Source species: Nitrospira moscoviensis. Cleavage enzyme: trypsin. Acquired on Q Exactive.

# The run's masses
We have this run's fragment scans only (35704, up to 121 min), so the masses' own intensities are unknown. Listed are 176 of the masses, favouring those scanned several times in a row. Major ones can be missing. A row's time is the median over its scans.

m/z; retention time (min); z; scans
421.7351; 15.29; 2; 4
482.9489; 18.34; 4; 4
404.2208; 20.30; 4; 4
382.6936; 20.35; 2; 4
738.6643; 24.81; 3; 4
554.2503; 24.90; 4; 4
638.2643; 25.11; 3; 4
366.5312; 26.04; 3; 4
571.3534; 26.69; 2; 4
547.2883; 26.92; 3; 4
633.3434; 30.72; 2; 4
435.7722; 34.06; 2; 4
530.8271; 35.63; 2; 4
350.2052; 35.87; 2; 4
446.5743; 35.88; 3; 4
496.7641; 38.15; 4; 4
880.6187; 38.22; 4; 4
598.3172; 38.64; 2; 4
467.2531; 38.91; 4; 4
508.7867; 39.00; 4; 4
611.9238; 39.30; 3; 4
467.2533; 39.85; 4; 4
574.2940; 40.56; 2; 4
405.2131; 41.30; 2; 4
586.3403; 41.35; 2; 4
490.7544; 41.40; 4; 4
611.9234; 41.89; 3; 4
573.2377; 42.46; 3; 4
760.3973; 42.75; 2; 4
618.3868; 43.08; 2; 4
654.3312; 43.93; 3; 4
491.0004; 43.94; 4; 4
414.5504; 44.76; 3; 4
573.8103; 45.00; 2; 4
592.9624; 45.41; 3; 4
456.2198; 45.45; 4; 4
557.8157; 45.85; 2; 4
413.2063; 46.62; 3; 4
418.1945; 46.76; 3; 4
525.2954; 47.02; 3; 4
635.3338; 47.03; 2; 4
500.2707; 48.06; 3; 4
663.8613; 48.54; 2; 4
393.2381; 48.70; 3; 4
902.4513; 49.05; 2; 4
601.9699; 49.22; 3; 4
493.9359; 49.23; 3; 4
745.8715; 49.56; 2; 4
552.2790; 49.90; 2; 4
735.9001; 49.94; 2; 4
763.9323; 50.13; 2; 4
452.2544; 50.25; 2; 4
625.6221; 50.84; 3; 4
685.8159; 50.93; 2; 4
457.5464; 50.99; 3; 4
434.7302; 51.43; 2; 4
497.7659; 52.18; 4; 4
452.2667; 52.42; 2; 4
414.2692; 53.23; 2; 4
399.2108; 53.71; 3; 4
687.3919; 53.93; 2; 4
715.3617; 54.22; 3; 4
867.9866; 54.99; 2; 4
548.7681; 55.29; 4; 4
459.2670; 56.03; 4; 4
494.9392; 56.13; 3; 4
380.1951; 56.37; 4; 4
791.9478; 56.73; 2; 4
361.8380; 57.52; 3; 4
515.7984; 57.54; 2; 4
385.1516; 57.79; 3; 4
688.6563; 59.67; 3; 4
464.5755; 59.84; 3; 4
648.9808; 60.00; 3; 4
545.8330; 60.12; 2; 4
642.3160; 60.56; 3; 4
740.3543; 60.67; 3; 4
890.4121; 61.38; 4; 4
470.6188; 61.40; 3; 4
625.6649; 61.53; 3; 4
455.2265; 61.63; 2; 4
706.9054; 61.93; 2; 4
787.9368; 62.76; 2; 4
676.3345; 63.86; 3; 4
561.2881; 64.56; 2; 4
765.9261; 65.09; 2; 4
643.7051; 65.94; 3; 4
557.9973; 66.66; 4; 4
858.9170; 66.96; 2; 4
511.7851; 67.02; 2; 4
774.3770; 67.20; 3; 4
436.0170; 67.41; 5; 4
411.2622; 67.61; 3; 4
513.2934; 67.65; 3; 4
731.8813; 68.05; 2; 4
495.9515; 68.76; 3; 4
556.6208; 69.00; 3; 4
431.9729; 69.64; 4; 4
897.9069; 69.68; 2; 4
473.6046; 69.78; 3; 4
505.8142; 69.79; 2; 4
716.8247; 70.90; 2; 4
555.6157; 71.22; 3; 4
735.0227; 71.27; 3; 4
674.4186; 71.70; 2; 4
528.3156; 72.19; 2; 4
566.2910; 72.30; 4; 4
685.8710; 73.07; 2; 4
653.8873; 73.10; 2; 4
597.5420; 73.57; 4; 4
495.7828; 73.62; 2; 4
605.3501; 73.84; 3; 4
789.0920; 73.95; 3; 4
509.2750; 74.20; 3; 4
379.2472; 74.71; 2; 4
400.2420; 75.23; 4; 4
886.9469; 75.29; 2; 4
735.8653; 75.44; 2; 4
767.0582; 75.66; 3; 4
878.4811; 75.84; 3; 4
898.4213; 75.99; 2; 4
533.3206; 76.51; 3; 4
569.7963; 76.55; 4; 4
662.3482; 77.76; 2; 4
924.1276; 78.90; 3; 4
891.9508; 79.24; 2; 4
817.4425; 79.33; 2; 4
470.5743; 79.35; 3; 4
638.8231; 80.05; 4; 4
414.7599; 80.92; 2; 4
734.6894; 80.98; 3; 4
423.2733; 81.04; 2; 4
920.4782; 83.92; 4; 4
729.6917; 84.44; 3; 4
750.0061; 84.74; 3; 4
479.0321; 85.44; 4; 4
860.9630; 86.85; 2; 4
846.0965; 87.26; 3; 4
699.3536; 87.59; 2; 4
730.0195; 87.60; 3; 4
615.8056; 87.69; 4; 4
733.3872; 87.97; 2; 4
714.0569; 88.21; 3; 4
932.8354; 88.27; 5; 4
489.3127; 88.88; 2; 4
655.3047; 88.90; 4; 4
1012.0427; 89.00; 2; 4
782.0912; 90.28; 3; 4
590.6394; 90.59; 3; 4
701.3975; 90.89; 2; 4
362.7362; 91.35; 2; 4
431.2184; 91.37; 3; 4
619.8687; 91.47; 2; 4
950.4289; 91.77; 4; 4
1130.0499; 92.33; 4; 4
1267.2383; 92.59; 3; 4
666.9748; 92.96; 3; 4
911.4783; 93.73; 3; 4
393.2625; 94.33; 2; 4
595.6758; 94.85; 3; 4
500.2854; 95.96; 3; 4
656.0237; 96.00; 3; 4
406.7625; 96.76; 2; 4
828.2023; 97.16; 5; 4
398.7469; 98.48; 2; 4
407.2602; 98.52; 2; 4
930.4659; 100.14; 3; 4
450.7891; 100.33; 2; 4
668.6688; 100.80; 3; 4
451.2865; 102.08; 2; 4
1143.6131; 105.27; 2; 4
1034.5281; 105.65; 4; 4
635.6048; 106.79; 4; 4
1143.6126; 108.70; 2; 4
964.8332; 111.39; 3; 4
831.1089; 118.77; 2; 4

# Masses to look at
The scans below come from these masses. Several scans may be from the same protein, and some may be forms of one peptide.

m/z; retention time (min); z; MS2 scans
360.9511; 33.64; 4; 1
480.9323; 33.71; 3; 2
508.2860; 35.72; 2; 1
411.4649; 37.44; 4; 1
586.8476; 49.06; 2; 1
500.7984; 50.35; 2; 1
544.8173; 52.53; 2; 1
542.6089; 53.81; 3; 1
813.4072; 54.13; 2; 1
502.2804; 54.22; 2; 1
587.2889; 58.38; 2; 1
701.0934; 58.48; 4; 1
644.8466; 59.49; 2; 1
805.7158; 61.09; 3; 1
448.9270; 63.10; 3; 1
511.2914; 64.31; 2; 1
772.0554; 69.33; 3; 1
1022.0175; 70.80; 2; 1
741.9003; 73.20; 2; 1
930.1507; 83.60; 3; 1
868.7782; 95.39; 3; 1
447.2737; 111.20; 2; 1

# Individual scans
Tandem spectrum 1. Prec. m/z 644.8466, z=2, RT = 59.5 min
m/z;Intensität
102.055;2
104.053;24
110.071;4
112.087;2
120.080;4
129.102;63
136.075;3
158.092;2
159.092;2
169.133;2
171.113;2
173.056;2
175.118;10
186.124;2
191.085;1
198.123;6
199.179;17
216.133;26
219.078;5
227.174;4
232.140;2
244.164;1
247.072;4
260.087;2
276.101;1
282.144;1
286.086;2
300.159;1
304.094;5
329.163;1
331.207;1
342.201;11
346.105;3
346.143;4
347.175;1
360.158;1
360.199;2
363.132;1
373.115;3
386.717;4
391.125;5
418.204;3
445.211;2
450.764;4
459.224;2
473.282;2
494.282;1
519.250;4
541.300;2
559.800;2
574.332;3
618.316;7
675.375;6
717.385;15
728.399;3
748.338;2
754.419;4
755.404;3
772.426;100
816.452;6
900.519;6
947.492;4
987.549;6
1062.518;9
Best match: LIDMVVVTGGER, 99%
From: Putative Phosphatidylinositol alpha-mannosyltransferase (NITMOv2_3525, A0A0K2GH39)
Interpreted peaks: {"102.055": "E immonium", "104.053": "M immonium", "112.087": "R-NH3 immonium", "158.092": "y1-NH3", "175.118": "y1", "199.179": "a2", "227.174": "b2", "342.201": "b3", "346.143": "int DMV", "360.158": "int IDM", "418.204": "y4", "445.211": "int DMVV", "459.224": "int IDMV", "519.250": "y5", "618.316": "y6", "717.385": "y7", "816.452": "y8", "947.492": "y9", "1062.518": "y10"}

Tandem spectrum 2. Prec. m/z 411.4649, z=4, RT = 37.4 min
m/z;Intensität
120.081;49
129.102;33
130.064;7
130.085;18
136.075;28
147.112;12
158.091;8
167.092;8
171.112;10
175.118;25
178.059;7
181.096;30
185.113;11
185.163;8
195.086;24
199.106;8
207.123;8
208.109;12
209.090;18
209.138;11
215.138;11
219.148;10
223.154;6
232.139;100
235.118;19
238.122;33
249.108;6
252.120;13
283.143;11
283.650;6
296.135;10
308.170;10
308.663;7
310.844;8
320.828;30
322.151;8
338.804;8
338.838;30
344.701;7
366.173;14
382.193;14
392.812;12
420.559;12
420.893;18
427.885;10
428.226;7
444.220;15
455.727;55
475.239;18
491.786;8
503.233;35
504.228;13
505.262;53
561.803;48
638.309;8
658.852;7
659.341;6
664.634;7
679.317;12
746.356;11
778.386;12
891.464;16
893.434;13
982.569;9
Best match: QPTGHLVFYRPDGR, 99%
From: Uncharacterized protein (NITMOv2_3356, A0A0K2GFL3)
Interpreted peaks: {"120.081": "F immonium", "136.075": "Y immonium", "158.091": "y1-NH3", "167.092": "int GH-CO", "171.112": "int PT-CO", "175.118": "y1", "181.096": "int PT-H2O", "195.086": "int GH", "199.106": "int PT", "208.109": "b2-H2O", "209.090": "b2-NH3", "232.139": "y2", "252.120": "b5-H2O^2", "296.135": "int TGH", "308.170": "int GHL", "308.663": "b6-H2O^2", "366.173": "b4-H2O", "382.193": "y6^2", "420.559": "y10^3", "420.893": "y10^3 13C", "444.220": "y4", "455.727": "y7^2", "503.233": "b5-H2O", "505.262": "y8^2", "561.803": "y9^2", "746.356": "y6-NH3"}

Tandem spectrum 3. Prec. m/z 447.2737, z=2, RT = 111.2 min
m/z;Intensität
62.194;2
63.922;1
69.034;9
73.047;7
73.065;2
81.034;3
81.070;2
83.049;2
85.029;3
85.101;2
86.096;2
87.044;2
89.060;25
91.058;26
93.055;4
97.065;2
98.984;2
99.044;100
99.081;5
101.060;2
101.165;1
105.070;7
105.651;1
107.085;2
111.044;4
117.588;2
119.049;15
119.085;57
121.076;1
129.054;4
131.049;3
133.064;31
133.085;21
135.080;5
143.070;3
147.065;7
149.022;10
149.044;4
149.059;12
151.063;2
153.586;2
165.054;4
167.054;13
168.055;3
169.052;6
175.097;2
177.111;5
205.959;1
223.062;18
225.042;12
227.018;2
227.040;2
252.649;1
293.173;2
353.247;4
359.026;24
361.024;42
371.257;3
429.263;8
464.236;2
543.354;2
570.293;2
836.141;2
Best match: HGRAALIR, 35%; else anything else, 65%
From: Uncharacterized protein (NITMOv2_3356, A0A0K2GFL3), if the peptide is right
Interpreted peaks: {"86.096": "L/I immonium", "543.354": "y5"}

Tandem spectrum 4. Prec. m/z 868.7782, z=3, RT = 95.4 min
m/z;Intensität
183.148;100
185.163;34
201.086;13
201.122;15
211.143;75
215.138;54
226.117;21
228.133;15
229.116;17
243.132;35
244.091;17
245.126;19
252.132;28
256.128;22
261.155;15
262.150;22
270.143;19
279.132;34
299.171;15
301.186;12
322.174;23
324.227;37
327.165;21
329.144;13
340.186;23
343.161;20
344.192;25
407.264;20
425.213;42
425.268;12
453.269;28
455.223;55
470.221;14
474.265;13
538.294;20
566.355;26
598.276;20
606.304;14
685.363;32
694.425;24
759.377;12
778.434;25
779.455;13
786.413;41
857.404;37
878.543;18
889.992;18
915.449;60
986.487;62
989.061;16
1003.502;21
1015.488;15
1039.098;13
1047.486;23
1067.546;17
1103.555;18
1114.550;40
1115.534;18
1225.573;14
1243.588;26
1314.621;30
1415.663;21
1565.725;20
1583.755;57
Best match: ELPILPASAQPATAEQAETFIYSR picked at isotope +1, 95%
From: Uncharacterized protein (NITMOv2_4347, A0A0K2GID2)
Interpreted peaks: {"183.148": "int LP-CO", "201.086": "int AE", "211.143": "int LP", "215.138": "a2", "226.117": "int QP", "243.132": "b2", "245.126": "y2-NH3", "252.132": "int PAT-H2O", "256.128": "int PAS", "262.150": "y2", "270.143": "int PAT", "322.174": "b3-H2O", "324.227": "int LPI", "327.165": "int PASA", "329.144": "int AEQ", "340.186": "b3", "425.213": "y3", "453.269": "b4", "455.223": "int PASAQ", "470.221": "int PATAE", "538.294": "y4", "566.355": "b5", "598.276": "int PATAEQ", "685.363": "y5", "786.413": "y6", "915.449": "y7", "986.487": "y8", "1114.550": "y9", "1225.573": "y10-H2O", "1243.588": "y10", "1314.621": "y11", "1415.663": "y12", "1565.725": "y14-H2O", "1583.755": "y14"}

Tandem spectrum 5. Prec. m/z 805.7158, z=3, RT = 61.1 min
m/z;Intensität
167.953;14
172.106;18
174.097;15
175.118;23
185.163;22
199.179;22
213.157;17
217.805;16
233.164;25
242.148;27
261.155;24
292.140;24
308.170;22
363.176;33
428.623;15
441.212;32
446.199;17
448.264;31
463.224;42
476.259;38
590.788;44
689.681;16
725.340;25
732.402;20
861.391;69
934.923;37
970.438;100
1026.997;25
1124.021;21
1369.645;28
Best match: APGHLAFPSNQDLADRFDSSGGR, 90%
From: Uncharacterized protein (NITMOv2_3356, A0A0K2GFL3)
Interpreted peaks: {"175.118": "y1", "292.140": "int PGH", "308.170": "int GHL", "363.176": "b4", "441.212": "y8^2", "446.199": "y5-NH3", "448.264": "a5", "463.224": "y5", "476.259": "b5", "590.788": "y11^2", "861.391": "y16^2", "934.923": "y17^2", "970.438": "y18^2", "1026.997": "y19^2", "1124.021": "y21^2"}

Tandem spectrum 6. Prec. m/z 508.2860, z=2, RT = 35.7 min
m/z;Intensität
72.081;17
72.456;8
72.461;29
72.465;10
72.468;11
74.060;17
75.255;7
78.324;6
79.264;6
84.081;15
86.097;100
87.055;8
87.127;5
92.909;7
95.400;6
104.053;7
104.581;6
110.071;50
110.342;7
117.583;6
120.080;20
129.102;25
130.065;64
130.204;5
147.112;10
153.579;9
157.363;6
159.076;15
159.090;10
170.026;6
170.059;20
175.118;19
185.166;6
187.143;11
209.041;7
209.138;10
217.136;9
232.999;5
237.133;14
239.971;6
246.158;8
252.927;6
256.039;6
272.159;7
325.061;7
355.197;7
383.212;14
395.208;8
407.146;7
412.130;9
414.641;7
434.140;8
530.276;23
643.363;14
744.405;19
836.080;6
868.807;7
Best match: TGLTLFHAR, 99%
From: Uncharacterized protein (NITMOv2_3356, A0A0K2GFL3)
Interpreted peaks: {"74.060": "a1", "86.097": "L/I immonium", "110.071": "H immonium", "120.080": "F immonium", "159.076": "b2", "175.118": "y1", "246.158": "y2", "272.159": "b3", "355.197": "b4-H2O", "383.212": "y3", "530.276": "y4", "643.363": "y5", "744.405": "y6"}

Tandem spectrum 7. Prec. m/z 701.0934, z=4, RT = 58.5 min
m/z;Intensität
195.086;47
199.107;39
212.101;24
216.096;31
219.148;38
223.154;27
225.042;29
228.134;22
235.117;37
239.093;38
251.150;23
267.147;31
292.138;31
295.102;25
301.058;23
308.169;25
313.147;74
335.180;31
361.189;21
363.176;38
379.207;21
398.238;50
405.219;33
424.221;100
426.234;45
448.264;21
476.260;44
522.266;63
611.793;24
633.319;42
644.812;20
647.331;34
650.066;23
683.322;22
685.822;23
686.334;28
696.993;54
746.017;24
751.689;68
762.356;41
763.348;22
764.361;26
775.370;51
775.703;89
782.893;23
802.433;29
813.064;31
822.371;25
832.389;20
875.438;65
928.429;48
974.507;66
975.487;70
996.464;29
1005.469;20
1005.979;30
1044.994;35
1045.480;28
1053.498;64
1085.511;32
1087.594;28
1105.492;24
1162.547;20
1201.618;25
Best match: APGHLAFPSNQDLADRFDSSGGRVER picked at isotope +2, 90%
From: Uncharacterized protein (NITMOv2_3356, A0A0K2GFL3)
Interpreted peaks: {"292.138": "int PGH", "308.169": "int GHL", "335.180": "a4", "363.176": "b4", "379.207": "int GHLA", "424.221": "y8^2", "448.264": "a5", "476.260": "b5", "522.266": "y14^3", "633.319": "y11^2", "751.689": "y20^3", "775.370": "y21^3", "775.703": "y21^3 13C", "782.893": "y14^2", "813.064": "y22^3", "996.464": "y18-NH3^2", "1044.994": "y19-NH3^2", "1053.498": "y19^2", "1162.547": "y21^2"}

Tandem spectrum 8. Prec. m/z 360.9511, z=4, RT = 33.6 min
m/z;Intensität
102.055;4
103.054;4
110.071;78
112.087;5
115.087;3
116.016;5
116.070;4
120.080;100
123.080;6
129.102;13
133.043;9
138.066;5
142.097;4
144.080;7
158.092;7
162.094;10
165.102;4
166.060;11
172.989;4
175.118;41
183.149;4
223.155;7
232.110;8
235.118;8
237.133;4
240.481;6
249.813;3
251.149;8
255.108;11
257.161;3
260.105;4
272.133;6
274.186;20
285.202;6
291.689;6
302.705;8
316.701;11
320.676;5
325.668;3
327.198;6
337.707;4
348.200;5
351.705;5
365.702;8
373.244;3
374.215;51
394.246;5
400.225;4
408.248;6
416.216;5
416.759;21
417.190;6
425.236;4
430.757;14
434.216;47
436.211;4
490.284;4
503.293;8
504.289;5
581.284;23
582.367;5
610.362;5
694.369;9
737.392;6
Best match: DRKPIHLFC[Carbamidomethyl]VR, 99%
From: Uncharacterized protein (NITMOv2_4347, A0A0K2GID2)
Interpreted peaks: {"110.071": "H immonium", "112.087": "R-NH3 immonium", "120.080": "F immonium", "133.043": "C(cam) immonium", "158.092": "y1-NH3", "175.118": "y1", "223.155": "int IH-CO", "232.110": "int C[Carbamidomethyl]V-CO", "249.813": "b6^3", "251.149": "int IH", "255.108": "b2-NH3", "257.161": "y2-NH3", "260.105": "int C[Carbamidomethyl]V", "272.133": "b2", "274.186": "y2", "285.202": "int RK", "348.200": "int PIH", "365.702": "b6-NH3^2", "374.215": "b6^2", "400.225": "b3", "416.216": "y6^2", "417.190": "y3-NH3", "430.757": "b7^2", "434.216": "y3", "504.289": "b8^2", "581.284": "y4", "582.367": "a5", "610.362": "b5", "694.369": "y5"}

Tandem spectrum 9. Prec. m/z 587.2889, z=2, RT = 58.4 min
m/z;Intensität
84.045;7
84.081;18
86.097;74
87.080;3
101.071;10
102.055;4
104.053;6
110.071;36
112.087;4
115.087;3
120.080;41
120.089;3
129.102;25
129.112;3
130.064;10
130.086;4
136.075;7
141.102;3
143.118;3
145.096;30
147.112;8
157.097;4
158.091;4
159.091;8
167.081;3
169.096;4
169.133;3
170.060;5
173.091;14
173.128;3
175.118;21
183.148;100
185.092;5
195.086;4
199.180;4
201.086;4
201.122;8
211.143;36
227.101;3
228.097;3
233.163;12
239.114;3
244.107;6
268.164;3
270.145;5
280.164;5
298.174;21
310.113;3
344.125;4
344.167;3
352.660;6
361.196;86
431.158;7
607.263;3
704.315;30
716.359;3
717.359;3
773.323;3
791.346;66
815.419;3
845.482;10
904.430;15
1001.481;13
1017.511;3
Best match: TAPISPMDWR, 99%
From: Uncharacterized protein (NITMOv2_3356, A0A0K2GFL3)
Interpreted peaks: {"86.097": "L/I immonium", "104.053": "M immonium", "112.087": "R-NH3 immonium", "129.112": "R immonium", "141.102": "int AP-CO", "145.096": "a2", "157.097": "int SP-CO", "158.091": "y1-NH3", "159.091": "W immonium", "167.081": "int SP-H2O", "169.096": "int AP", "173.091": "b2", "173.128": "int IS-CO", "175.118": "y1", "183.148": "int PI-CO", "185.092": "int SP", "201.122": "int IS", "211.143": "int PI", "270.145": "b3", "280.164": "int PIS-H2O", "298.174": "int PIS", "344.125": "int PMD", "344.167": "y2-NH3", "352.660": "y5^2", "361.196": "y2", "431.158": "int SPMD", "607.263": "y4", "704.315": "y5", "791.346": "y6", "904.430": "y7", "1001.481": "y8"}

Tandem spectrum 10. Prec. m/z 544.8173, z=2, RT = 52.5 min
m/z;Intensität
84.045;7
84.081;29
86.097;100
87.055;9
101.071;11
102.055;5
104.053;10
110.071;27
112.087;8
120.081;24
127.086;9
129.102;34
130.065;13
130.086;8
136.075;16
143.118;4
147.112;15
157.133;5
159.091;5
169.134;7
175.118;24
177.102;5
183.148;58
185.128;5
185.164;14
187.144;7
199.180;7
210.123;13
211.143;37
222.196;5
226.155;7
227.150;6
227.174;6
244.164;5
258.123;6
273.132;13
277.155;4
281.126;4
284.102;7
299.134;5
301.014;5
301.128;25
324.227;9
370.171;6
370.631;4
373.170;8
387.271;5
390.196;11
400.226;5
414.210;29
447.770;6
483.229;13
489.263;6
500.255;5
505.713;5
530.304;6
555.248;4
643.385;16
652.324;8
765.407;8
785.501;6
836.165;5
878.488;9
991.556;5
Best match: PLLIYVNEK, 90%
Interpreted peaks: {"84.045": "E-H2O immonium", "84.081": "K-NH3 immonium", "86.097": "L/I immonium", "87.055": "N immonium", "102.055": "E immonium", "129.102": "y1-H2O", "130.086": "y1-NH3", "136.075": "Y immonium", "147.112": "y1", "183.148": "a2", "211.143": "b2", "324.227": "b3", "373.170": "y3-NH3", "390.196": "y3", "489.263": "y4", "652.324": "y5", "765.407": "y6", "878.488": "y7"}

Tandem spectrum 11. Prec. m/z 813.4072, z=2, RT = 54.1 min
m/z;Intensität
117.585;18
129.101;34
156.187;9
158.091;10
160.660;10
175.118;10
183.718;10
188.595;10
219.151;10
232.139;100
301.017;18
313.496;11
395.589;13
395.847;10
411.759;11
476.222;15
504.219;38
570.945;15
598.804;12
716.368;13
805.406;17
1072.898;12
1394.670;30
Best match: [Gln->pyro-Glu]-QPTGHLVFYRPDGR, 90%
From: Uncharacterized protein (NITMOv2_3356, A0A0K2GFL3)
Interpreted peaks: {"158.091": "y1-NH3", "175.118": "y1", "232.139": "y2", "476.222": "a5", "504.219": "b5", "716.368": "b7", "1394.670": "b12"}

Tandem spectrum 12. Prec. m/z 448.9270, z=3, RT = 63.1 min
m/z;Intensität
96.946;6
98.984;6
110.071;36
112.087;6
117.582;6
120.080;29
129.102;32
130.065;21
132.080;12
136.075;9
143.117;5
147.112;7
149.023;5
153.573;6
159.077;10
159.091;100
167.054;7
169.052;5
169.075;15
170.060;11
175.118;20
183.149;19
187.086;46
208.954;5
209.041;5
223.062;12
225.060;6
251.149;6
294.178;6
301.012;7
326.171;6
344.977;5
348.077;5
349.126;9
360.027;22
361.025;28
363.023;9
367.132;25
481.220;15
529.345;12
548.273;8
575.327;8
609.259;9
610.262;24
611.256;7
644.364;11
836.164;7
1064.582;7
Best match: no confident match

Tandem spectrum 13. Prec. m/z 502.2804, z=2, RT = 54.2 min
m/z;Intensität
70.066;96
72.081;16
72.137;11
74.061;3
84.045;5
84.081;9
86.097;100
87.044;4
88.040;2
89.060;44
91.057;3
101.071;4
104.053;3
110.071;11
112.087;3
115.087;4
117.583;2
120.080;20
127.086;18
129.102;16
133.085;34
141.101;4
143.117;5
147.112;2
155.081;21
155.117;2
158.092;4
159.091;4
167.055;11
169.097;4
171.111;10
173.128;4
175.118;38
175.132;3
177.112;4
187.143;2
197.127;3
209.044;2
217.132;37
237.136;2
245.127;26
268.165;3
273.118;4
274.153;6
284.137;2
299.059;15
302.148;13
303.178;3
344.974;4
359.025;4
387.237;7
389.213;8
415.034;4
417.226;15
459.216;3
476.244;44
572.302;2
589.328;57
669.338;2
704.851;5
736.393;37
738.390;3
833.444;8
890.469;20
Best match: IGPFLSVDR, 99%
From: Putative Adenosylhomocysteine nucleosidase (NITMOv2_0720, A0A0K2G857)
Interpreted peaks: {"70.066": "P immonium", "72.081": "V immonium", "86.097": "L/I immonium", "88.040": "D immonium", "112.087": "R-NH3 immonium", "120.080": "F immonium", "127.086": "int GP-CO", "143.117": "a2", "155.081": "int GP", "158.092": "y1-NH3", "171.111": "b2", "175.118": "y1", "217.132": "int PF-CO", "245.127": "int PF", "268.165": "b3", "273.118": "y2-NH3", "302.148": "int GPF", "389.213": "y3", "417.226": "y7^2", "459.216": "y4-NH3", "476.244": "y4", "572.302": "y5-NH3", "589.328": "y5", "736.393": "y6", "833.444": "y7", "890.469": "y8"}

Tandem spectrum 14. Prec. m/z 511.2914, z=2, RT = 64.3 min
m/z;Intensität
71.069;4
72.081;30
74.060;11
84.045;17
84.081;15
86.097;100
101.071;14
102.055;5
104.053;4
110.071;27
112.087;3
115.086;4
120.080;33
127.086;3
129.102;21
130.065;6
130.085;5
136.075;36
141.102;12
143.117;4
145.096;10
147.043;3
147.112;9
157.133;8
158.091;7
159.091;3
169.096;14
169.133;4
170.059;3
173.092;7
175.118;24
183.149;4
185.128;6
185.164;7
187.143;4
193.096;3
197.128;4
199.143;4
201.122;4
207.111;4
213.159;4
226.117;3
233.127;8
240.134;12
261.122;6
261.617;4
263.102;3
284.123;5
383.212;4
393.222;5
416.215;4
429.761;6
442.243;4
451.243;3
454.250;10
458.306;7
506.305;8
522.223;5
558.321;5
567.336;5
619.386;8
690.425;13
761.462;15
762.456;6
Best match: YPAAILAFR, 99%
From: Putative Phosphatidylinositol alpha-mannosyltransferase (NITMOv2_3525, A0A0K2GH39)
Interpreted peaks: {"86.097": "L/I immonium", "112.087": "R-NH3 immonium", "120.080": "F immonium", "136.075": "Y immonium", "141.102": "int PA-CO", "157.133": "int AI-CO", "158.091": "y1-NH3", "169.096": "int PA", "175.118": "y1", "185.128": "int AI", "233.127": "a2", "240.134": "int PAA", "261.122": "b2", "393.222": "y3", "429.761": "y8^2", "506.305": "y4", "619.386": "y5", "690.425": "y6", "761.462": "y7"}

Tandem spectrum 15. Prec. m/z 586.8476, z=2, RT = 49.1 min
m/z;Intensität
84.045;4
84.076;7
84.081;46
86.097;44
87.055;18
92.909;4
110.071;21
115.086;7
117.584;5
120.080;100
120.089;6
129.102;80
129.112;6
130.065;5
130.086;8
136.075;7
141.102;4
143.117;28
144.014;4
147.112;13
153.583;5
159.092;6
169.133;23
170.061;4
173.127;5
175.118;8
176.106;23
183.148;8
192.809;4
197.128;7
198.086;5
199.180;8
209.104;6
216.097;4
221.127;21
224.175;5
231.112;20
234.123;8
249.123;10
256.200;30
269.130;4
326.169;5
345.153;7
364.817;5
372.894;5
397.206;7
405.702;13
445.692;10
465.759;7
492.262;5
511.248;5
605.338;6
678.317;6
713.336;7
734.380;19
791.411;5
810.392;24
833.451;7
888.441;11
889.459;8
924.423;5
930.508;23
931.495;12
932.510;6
Best match: KLPVELVSMR picked at isotope +1, 90%
From: Putative Phosphatidylinositol alpha-mannosyltransferase (NITMOv2_3525, A0A0K2GH39)
Interpreted peaks: {"84.045": "E-H2O immonium", "84.081": "K-NH3 immonium", "86.097": "L/I immonium", "129.112": "R immonium", "175.118": "y1", "224.175": "b2-H2O", "465.759": "y8^2", "492.262": "y4", "605.338": "y5", "734.380": "y6", "833.451": "y7", "930.508": "y8"}

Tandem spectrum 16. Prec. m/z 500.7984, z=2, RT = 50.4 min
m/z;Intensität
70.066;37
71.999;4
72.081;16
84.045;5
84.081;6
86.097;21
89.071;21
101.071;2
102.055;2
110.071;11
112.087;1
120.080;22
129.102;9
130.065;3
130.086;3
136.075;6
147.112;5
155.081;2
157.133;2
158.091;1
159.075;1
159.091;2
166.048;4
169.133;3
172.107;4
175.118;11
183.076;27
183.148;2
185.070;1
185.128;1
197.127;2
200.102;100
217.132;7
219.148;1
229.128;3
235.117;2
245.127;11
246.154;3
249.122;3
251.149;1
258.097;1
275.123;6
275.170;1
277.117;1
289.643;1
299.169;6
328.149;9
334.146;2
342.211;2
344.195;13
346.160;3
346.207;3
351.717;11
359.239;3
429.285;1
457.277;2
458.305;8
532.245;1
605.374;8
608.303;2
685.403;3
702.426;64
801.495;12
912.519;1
Best match: AQVPFVIAR, 99%
From: Putative Adenosylhomocysteine nucleosidase (NITMOv2_0720, A0A0K2G857)
Interpreted peaks: {"70.066": "P immonium", "72.081": "V immonium", "84.045": "Q-NH3 immonium", "86.097": "L/I immonium", "101.071": "Q immonium", "112.087": "R-NH3 immonium", "120.080": "F immonium", "157.133": "int IA-CO", "158.091": "y1-NH3", "169.133": "int VP-CO", "172.107": "a2", "175.118": "y1", "183.076": "b2-NH3", "185.128": "int IA", "197.127": "int VP", "200.102": "b2", "217.132": "int PF-CO", "229.128": "y2-NH3", "245.127": "int PF", "246.154": "y2", "299.169": "b3", "342.211": "y3-NH3", "344.195": "int VPF", "351.717": "y6^2", "359.239": "y3", "457.277": "int PFVI", "458.305": "y4", "605.374": "y5", "685.403": "y6-NH3", "702.426": "y6", "801.495": "y7", "912.519": "y8-NH3"}

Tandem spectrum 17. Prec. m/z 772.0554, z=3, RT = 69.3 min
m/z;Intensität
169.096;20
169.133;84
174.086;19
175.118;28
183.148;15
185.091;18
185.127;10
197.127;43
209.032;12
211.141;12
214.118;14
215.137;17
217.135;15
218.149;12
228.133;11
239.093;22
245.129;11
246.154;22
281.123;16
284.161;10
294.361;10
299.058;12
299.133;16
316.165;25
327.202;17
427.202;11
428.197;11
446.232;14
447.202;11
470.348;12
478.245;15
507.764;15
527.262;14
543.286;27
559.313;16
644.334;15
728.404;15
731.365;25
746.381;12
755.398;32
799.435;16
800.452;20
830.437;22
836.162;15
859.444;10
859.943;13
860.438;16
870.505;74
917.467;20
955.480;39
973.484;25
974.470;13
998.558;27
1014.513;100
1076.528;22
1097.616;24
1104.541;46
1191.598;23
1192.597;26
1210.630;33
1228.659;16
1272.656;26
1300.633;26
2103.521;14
Best match: DRTVETALSMPVPSVSTPAEAR, 99%
From: Uncharacterized protein (NITMOv2_3356, A0A0K2GFL3)
Interpreted peaks: {"175.118": "y1", "246.154": "y2", "284.161": "int VPS", "446.232": "y4", "478.245": "b9-H2O^2", "507.764": "y10^2", "543.286": "y5", "644.334": "y6", "731.365": "y7", "830.437": "y8", "917.467": "y9", "955.480": "b9-H2O", "973.484": "b9", "1014.513": "y10", "1076.528": "a10", "1104.541": "b10", "1210.630": "y12", "1272.656": "a12", "1300.633": "b12"}
Apparently also in the isolation window: APFMVQPVIVGTER [z=2] - b2 169.096, b3 316.165, b4 447.202, y8 870.505, y9 998.558, y11 1228.659

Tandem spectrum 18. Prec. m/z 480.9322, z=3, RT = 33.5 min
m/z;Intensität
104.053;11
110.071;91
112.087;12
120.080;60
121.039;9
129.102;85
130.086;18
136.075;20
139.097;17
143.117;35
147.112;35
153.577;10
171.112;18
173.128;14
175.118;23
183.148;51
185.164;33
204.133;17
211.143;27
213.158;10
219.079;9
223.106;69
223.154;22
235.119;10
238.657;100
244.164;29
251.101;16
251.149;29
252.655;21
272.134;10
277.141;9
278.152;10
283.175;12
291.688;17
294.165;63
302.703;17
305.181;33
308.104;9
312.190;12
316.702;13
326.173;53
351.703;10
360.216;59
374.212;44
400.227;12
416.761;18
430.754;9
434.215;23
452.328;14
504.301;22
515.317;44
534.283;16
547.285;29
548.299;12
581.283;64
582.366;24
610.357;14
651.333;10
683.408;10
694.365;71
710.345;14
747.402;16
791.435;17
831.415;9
The same neutral mass as scan 8, at another charge and at about the same time. Shared peaks include scan 8's b5, b6^2, b7^2, b8^2, y1, y3, y4 and y5.
Best match: DRKPIHLFC[Carbamidomethyl]VR, 99%
From: Uncharacterized protein (NITMOv2_4347, A0A0K2GID2)
Interpreted peaks: {"110.071": "H immonium", "112.087": "R-NH3 immonium", "120.080": "F immonium", "175.118": "y1", "272.134": "b2", "374.212": "b6^2", "400.227": "b3", "430.754": "b7^2", "434.215": "y3", "504.301": "b8^2", "581.283": "y4", "582.366": "a5", "610.357": "b5", "694.365": "y5", "831.415": "y6"}

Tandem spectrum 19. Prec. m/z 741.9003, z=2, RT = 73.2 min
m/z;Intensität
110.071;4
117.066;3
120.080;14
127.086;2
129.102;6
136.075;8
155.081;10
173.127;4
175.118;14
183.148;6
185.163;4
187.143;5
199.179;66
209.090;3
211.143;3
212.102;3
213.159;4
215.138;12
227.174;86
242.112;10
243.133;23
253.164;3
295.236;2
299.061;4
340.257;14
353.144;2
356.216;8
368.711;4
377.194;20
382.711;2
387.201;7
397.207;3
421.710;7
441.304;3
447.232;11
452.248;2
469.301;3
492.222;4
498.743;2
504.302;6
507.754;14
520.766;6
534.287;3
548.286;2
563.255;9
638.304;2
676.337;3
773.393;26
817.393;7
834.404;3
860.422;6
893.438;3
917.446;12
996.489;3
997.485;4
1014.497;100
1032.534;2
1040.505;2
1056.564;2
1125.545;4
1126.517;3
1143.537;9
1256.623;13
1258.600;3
Best match: LILEPGSPIADMAR, 99%
From: Putative Phosphatidylinositol alpha-mannosyltransferase (NITMOv2_3525, A0A0K2GH39)
Interpreted peaks: {"127.086": "int PG-CO", "155.081": "int PG", "175.118": "y1", "183.148": "int PI-CO", "199.179": "a2", "211.143": "int PI", "215.138": "int LE-CO", "227.174": "b2", "242.112": "int PGS", "243.133": "int LE", "340.257": "b3", "356.216": "int ILE", "377.194": "y3", "387.201": "y7^2", "397.207": "int LEPG", "421.710": "y8-H2O^2", "441.304": "a4", "452.248": "int PGSPI", "469.301": "b4", "492.222": "y4", "498.743": "y10-H2O^2", "507.754": "y10^2", "563.255": "y5", "676.337": "y6", "773.393": "y7", "860.422": "y8", "917.446": "y9", "996.489": "y10-H2O", "1014.497": "y10", "1126.517": "y11-NH3", "1143.537": "y11", "1256.623": "y12"}

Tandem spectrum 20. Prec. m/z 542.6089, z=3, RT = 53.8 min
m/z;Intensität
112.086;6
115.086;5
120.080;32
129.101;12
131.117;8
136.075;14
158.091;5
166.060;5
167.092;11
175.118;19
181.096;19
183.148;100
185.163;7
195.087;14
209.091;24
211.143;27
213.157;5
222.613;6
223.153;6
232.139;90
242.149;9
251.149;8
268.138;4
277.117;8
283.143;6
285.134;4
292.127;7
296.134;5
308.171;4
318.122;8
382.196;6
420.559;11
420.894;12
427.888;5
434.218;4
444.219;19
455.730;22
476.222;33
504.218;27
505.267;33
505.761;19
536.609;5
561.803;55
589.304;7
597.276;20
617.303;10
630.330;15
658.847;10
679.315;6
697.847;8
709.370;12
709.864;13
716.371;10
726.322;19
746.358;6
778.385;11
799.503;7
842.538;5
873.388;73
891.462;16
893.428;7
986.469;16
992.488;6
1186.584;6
The same neutral mass as scan 11, in a different charge state and at about the same time. Shared peaks include scan 11's b5, b7, y1 and y2.
Best match: [Gln->pyro-Glu]-QPTGHLVFYRPDGR, 99%
From: Uncharacterized protein (NITMOv2_3356, A0A0K2GFL3)
Interpreted peaks: {"112.086": "R-NH3 immonium", "120.080": "F immonium", "136.075": "Y immonium", "158.091": "y1-NH3", "167.092": "int GH-CO", "175.118": "y1", "181.096": "a2", "185.163": "int LV-CO", "195.087": "int GH", "209.091": "b2", "213.157": "int LV", "222.613": "y4^2", "223.153": "int HL-CO", "232.139": "y2", "251.149": "int HL", "292.127": "b3-H2O", "296.134": "int TGH", "308.171": "int GHL", "382.196": "y6^2", "444.219": "y4", "455.730": "y7^2", "476.222": "a5", "504.218": "b5", "505.267": "y8^2", "536.609": "p-H2O^3", "561.803": "y9^2", "589.304": "a6", "617.303": "b6", "630.330": "y10^2", "658.847": "y11^2", "697.847": "b12^2", "709.370": "y12^2", "716.371": "b7", "746.358": "y6-NH3", "893.428": "y7-NH3", "992.488": "y8-NH3"}
Apparently also in the isolation window: PIFEYVC[Carbamidomethyl]R [z=2] - b2 211.143, y3 434.218, y4 597.276, y5 726.322, y6 873.388, y7 986.469

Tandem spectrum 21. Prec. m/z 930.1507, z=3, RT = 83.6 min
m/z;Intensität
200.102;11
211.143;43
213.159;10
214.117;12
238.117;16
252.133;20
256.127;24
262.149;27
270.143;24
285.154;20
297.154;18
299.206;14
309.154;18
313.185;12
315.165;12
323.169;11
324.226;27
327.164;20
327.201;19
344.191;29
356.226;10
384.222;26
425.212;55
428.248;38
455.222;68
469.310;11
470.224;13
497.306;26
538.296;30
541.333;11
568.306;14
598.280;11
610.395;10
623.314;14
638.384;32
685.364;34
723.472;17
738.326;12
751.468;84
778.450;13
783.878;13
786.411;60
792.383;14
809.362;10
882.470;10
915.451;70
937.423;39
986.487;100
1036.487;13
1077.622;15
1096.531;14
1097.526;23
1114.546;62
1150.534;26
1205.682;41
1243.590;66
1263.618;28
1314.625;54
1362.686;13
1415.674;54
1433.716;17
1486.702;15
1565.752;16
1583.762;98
Best match: GKELPILPASAQPATAEQAETFIYSR, 99%
From: Uncharacterized protein (NITMOv2_4347, A0A0K2GID2)
Interpreted peaks: {"200.102": "int AQ", "211.143": "int LP", "238.117": "int PAS-H2O", "252.133": "int PAT-H2O", "256.127": "int PAS", "262.149": "y2", "270.143": "int PAT", "297.154": "b3-H2O", "315.165": "b3", "324.226": "int LPI", "327.164": "int PASA", "425.212": "y3", "428.248": "b4", "455.222": "int PASAQ", "470.224": "int PATAE", "538.296": "y4", "598.280": "int PATAEQ", "638.384": "b6", "685.364": "y5", "723.472": "a7", "751.468": "b7", "783.878": "y14-NH3^2", "786.411": "y6", "792.383": "y14^2", "915.451": "y7", "986.487": "y8", "1077.622": "b11", "1096.531": "y9-H2O", "1097.526": "y9-NH3", "1114.546": "y9", "1205.682": "b12", "1243.590": "y10", "1314.625": "y11", "1415.674": "y12", "1486.702": "y13", "1565.752": "y14-H2O", "1583.762": "y14"}
Apparently also in the isolation window: IVGGVAVINVGAATETEMK [z=2] - b2 213.159, b4 327.201, b6 497.306, y6 738.326, y7 809.362, y9 937.423, y10 1036.487, y11 1150.534, y12 1263.618, y13 1362.686, y14 1433.716

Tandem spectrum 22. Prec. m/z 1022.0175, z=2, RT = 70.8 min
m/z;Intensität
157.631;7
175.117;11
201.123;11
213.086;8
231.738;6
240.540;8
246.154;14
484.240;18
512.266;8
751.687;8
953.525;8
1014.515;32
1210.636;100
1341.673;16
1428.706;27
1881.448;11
Compared with scan 17, this peptide measures about 271.12 Da lighter. Shared peaks include scan 17's y1, y2, y10 and y12.
Best match: TVETALSMPVPSVSTPAEAR, 90%
From: Uncharacterized protein (NITMOv2_3356, A0A0K2GFL3)
Interpreted peaks: {"175.117": "y1", "201.123": "b2", "246.154": "y2", "484.240": "b5-H2O", "1014.515": "y10", "1210.636": "y12", "1341.673": "y13", "1428.706": "y14"}

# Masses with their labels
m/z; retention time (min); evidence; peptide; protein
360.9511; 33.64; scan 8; DRKPIHLFC[Carbamidomethyl]VR; Uncharacterized protein (A0A0K2GID2)
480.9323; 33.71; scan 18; DRKPIHLFC[Carbamidomethyl]VR; Uncharacterized protein (A0A0K2GID2)
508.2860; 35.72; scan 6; TGLTLFHAR; Uncharacterized protein (A0A0K2GFL3)
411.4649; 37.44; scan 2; QPTGHLVFYRPDGR; Uncharacterized protein (A0A0K2GFL3)
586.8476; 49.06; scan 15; KLPVELVSMR picked at isotope +1; Putative Phosphatidylinositol alpha-mannosyltransferase (A0A0K2GH39)
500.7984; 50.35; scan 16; AQVPFVIAR; Putative Adenosylhomocysteine nucleosidase (A0A0K2G857)
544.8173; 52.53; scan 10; PLLIYVNEK; -
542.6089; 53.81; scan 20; [Gln->pyro-Glu]-QPTGHLVFYRPDGR; Uncharacterized protein (A0A0K2GFL3)
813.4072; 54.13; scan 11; [Gln->pyro-Glu]-QPTGHLVFYRPDGR; Uncharacterized protein (A0A0K2GFL3)
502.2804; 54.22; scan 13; IGPFLSVDR; Putative Adenosylhomocysteine nucleosidase (A0A0K2G857)
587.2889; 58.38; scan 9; TAPISPMDWR; Uncharacterized protein (A0A0K2GFL3)
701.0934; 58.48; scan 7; APGHLAFPSNQDLADRFDSSGGRVER picked at isotope +2; Uncharacterized protein (A0A0K2GFL3)
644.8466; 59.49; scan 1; LIDMVVVTGGER; Putative Phosphatidylinositol alpha-mannosyltransferase (A0A0K2GH39)
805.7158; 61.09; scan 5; APGHLAFPSNQDLADRFDSSGGR; Uncharacterized protein (A0A0K2GFL3)
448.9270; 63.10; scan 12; not assigned; -
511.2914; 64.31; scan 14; YPAAILAFR; Putative Phosphatidylinositol alpha-mannosyltransferase (A0A0K2GH39)
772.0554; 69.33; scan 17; DRTVETALSMPVPSVSTPAEAR; Uncharacterized protein (A0A0K2GFL3)
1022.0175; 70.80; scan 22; TVETALSMPVPSVSTPAEAR; Uncharacterized protein (A0A0K2GFL3)
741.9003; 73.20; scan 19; LILEPGSPIADMAR; Putative Phosphatidylinositol alpha-mannosyltransferase (A0A0K2GH39)
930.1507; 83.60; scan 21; GKELPILPASAQPATAEQAETFIYSR; Uncharacterized protein (A0A0K2GID2)
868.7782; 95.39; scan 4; ELPILPASAQPATAEQAETFIYSR picked at isotope +1; Uncharacterized protein (A0A0K2GID2)
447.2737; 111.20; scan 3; HGRAALIR (only a guess); Uncharacterized protein (A0A0K2GFL3), if the peptide is right

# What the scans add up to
- Scans 1, 14, 15 and 19: 4 peptides of Putative Phosphatidylinositol alpha-mannosyltransferase (NITMOv2_3525, A0A0K2GH39). These scans cover residues 35-48, 51-60, 64-72 and 130-141 of its 371 residues.
- Scans 2, 5, 6, 7, 9, 11, 17, 20 and 22: 7 peptides of Uncharacterized protein (NITMOv2_3356, A0A0K2GFL3). These scans cover residues 12-51, 339-370 and 584-592 of its 593 residues. Scan 3 may belong here too.
- Scans 4, 8, 18 and 21: 3 peptides of Uncharacterized protein (NITMOv2_4347, A0A0K2GID2). These scans cover residues 2-27 and 78-88 of its 186 residues.
- Scans 13 and 16: 2 peptides of Putative Adenosylhomocysteine nucleosidase (NITMOv2_0720, A0A0K2G857). These scans cover residues 151-159 and 193-201 of its 279 residues.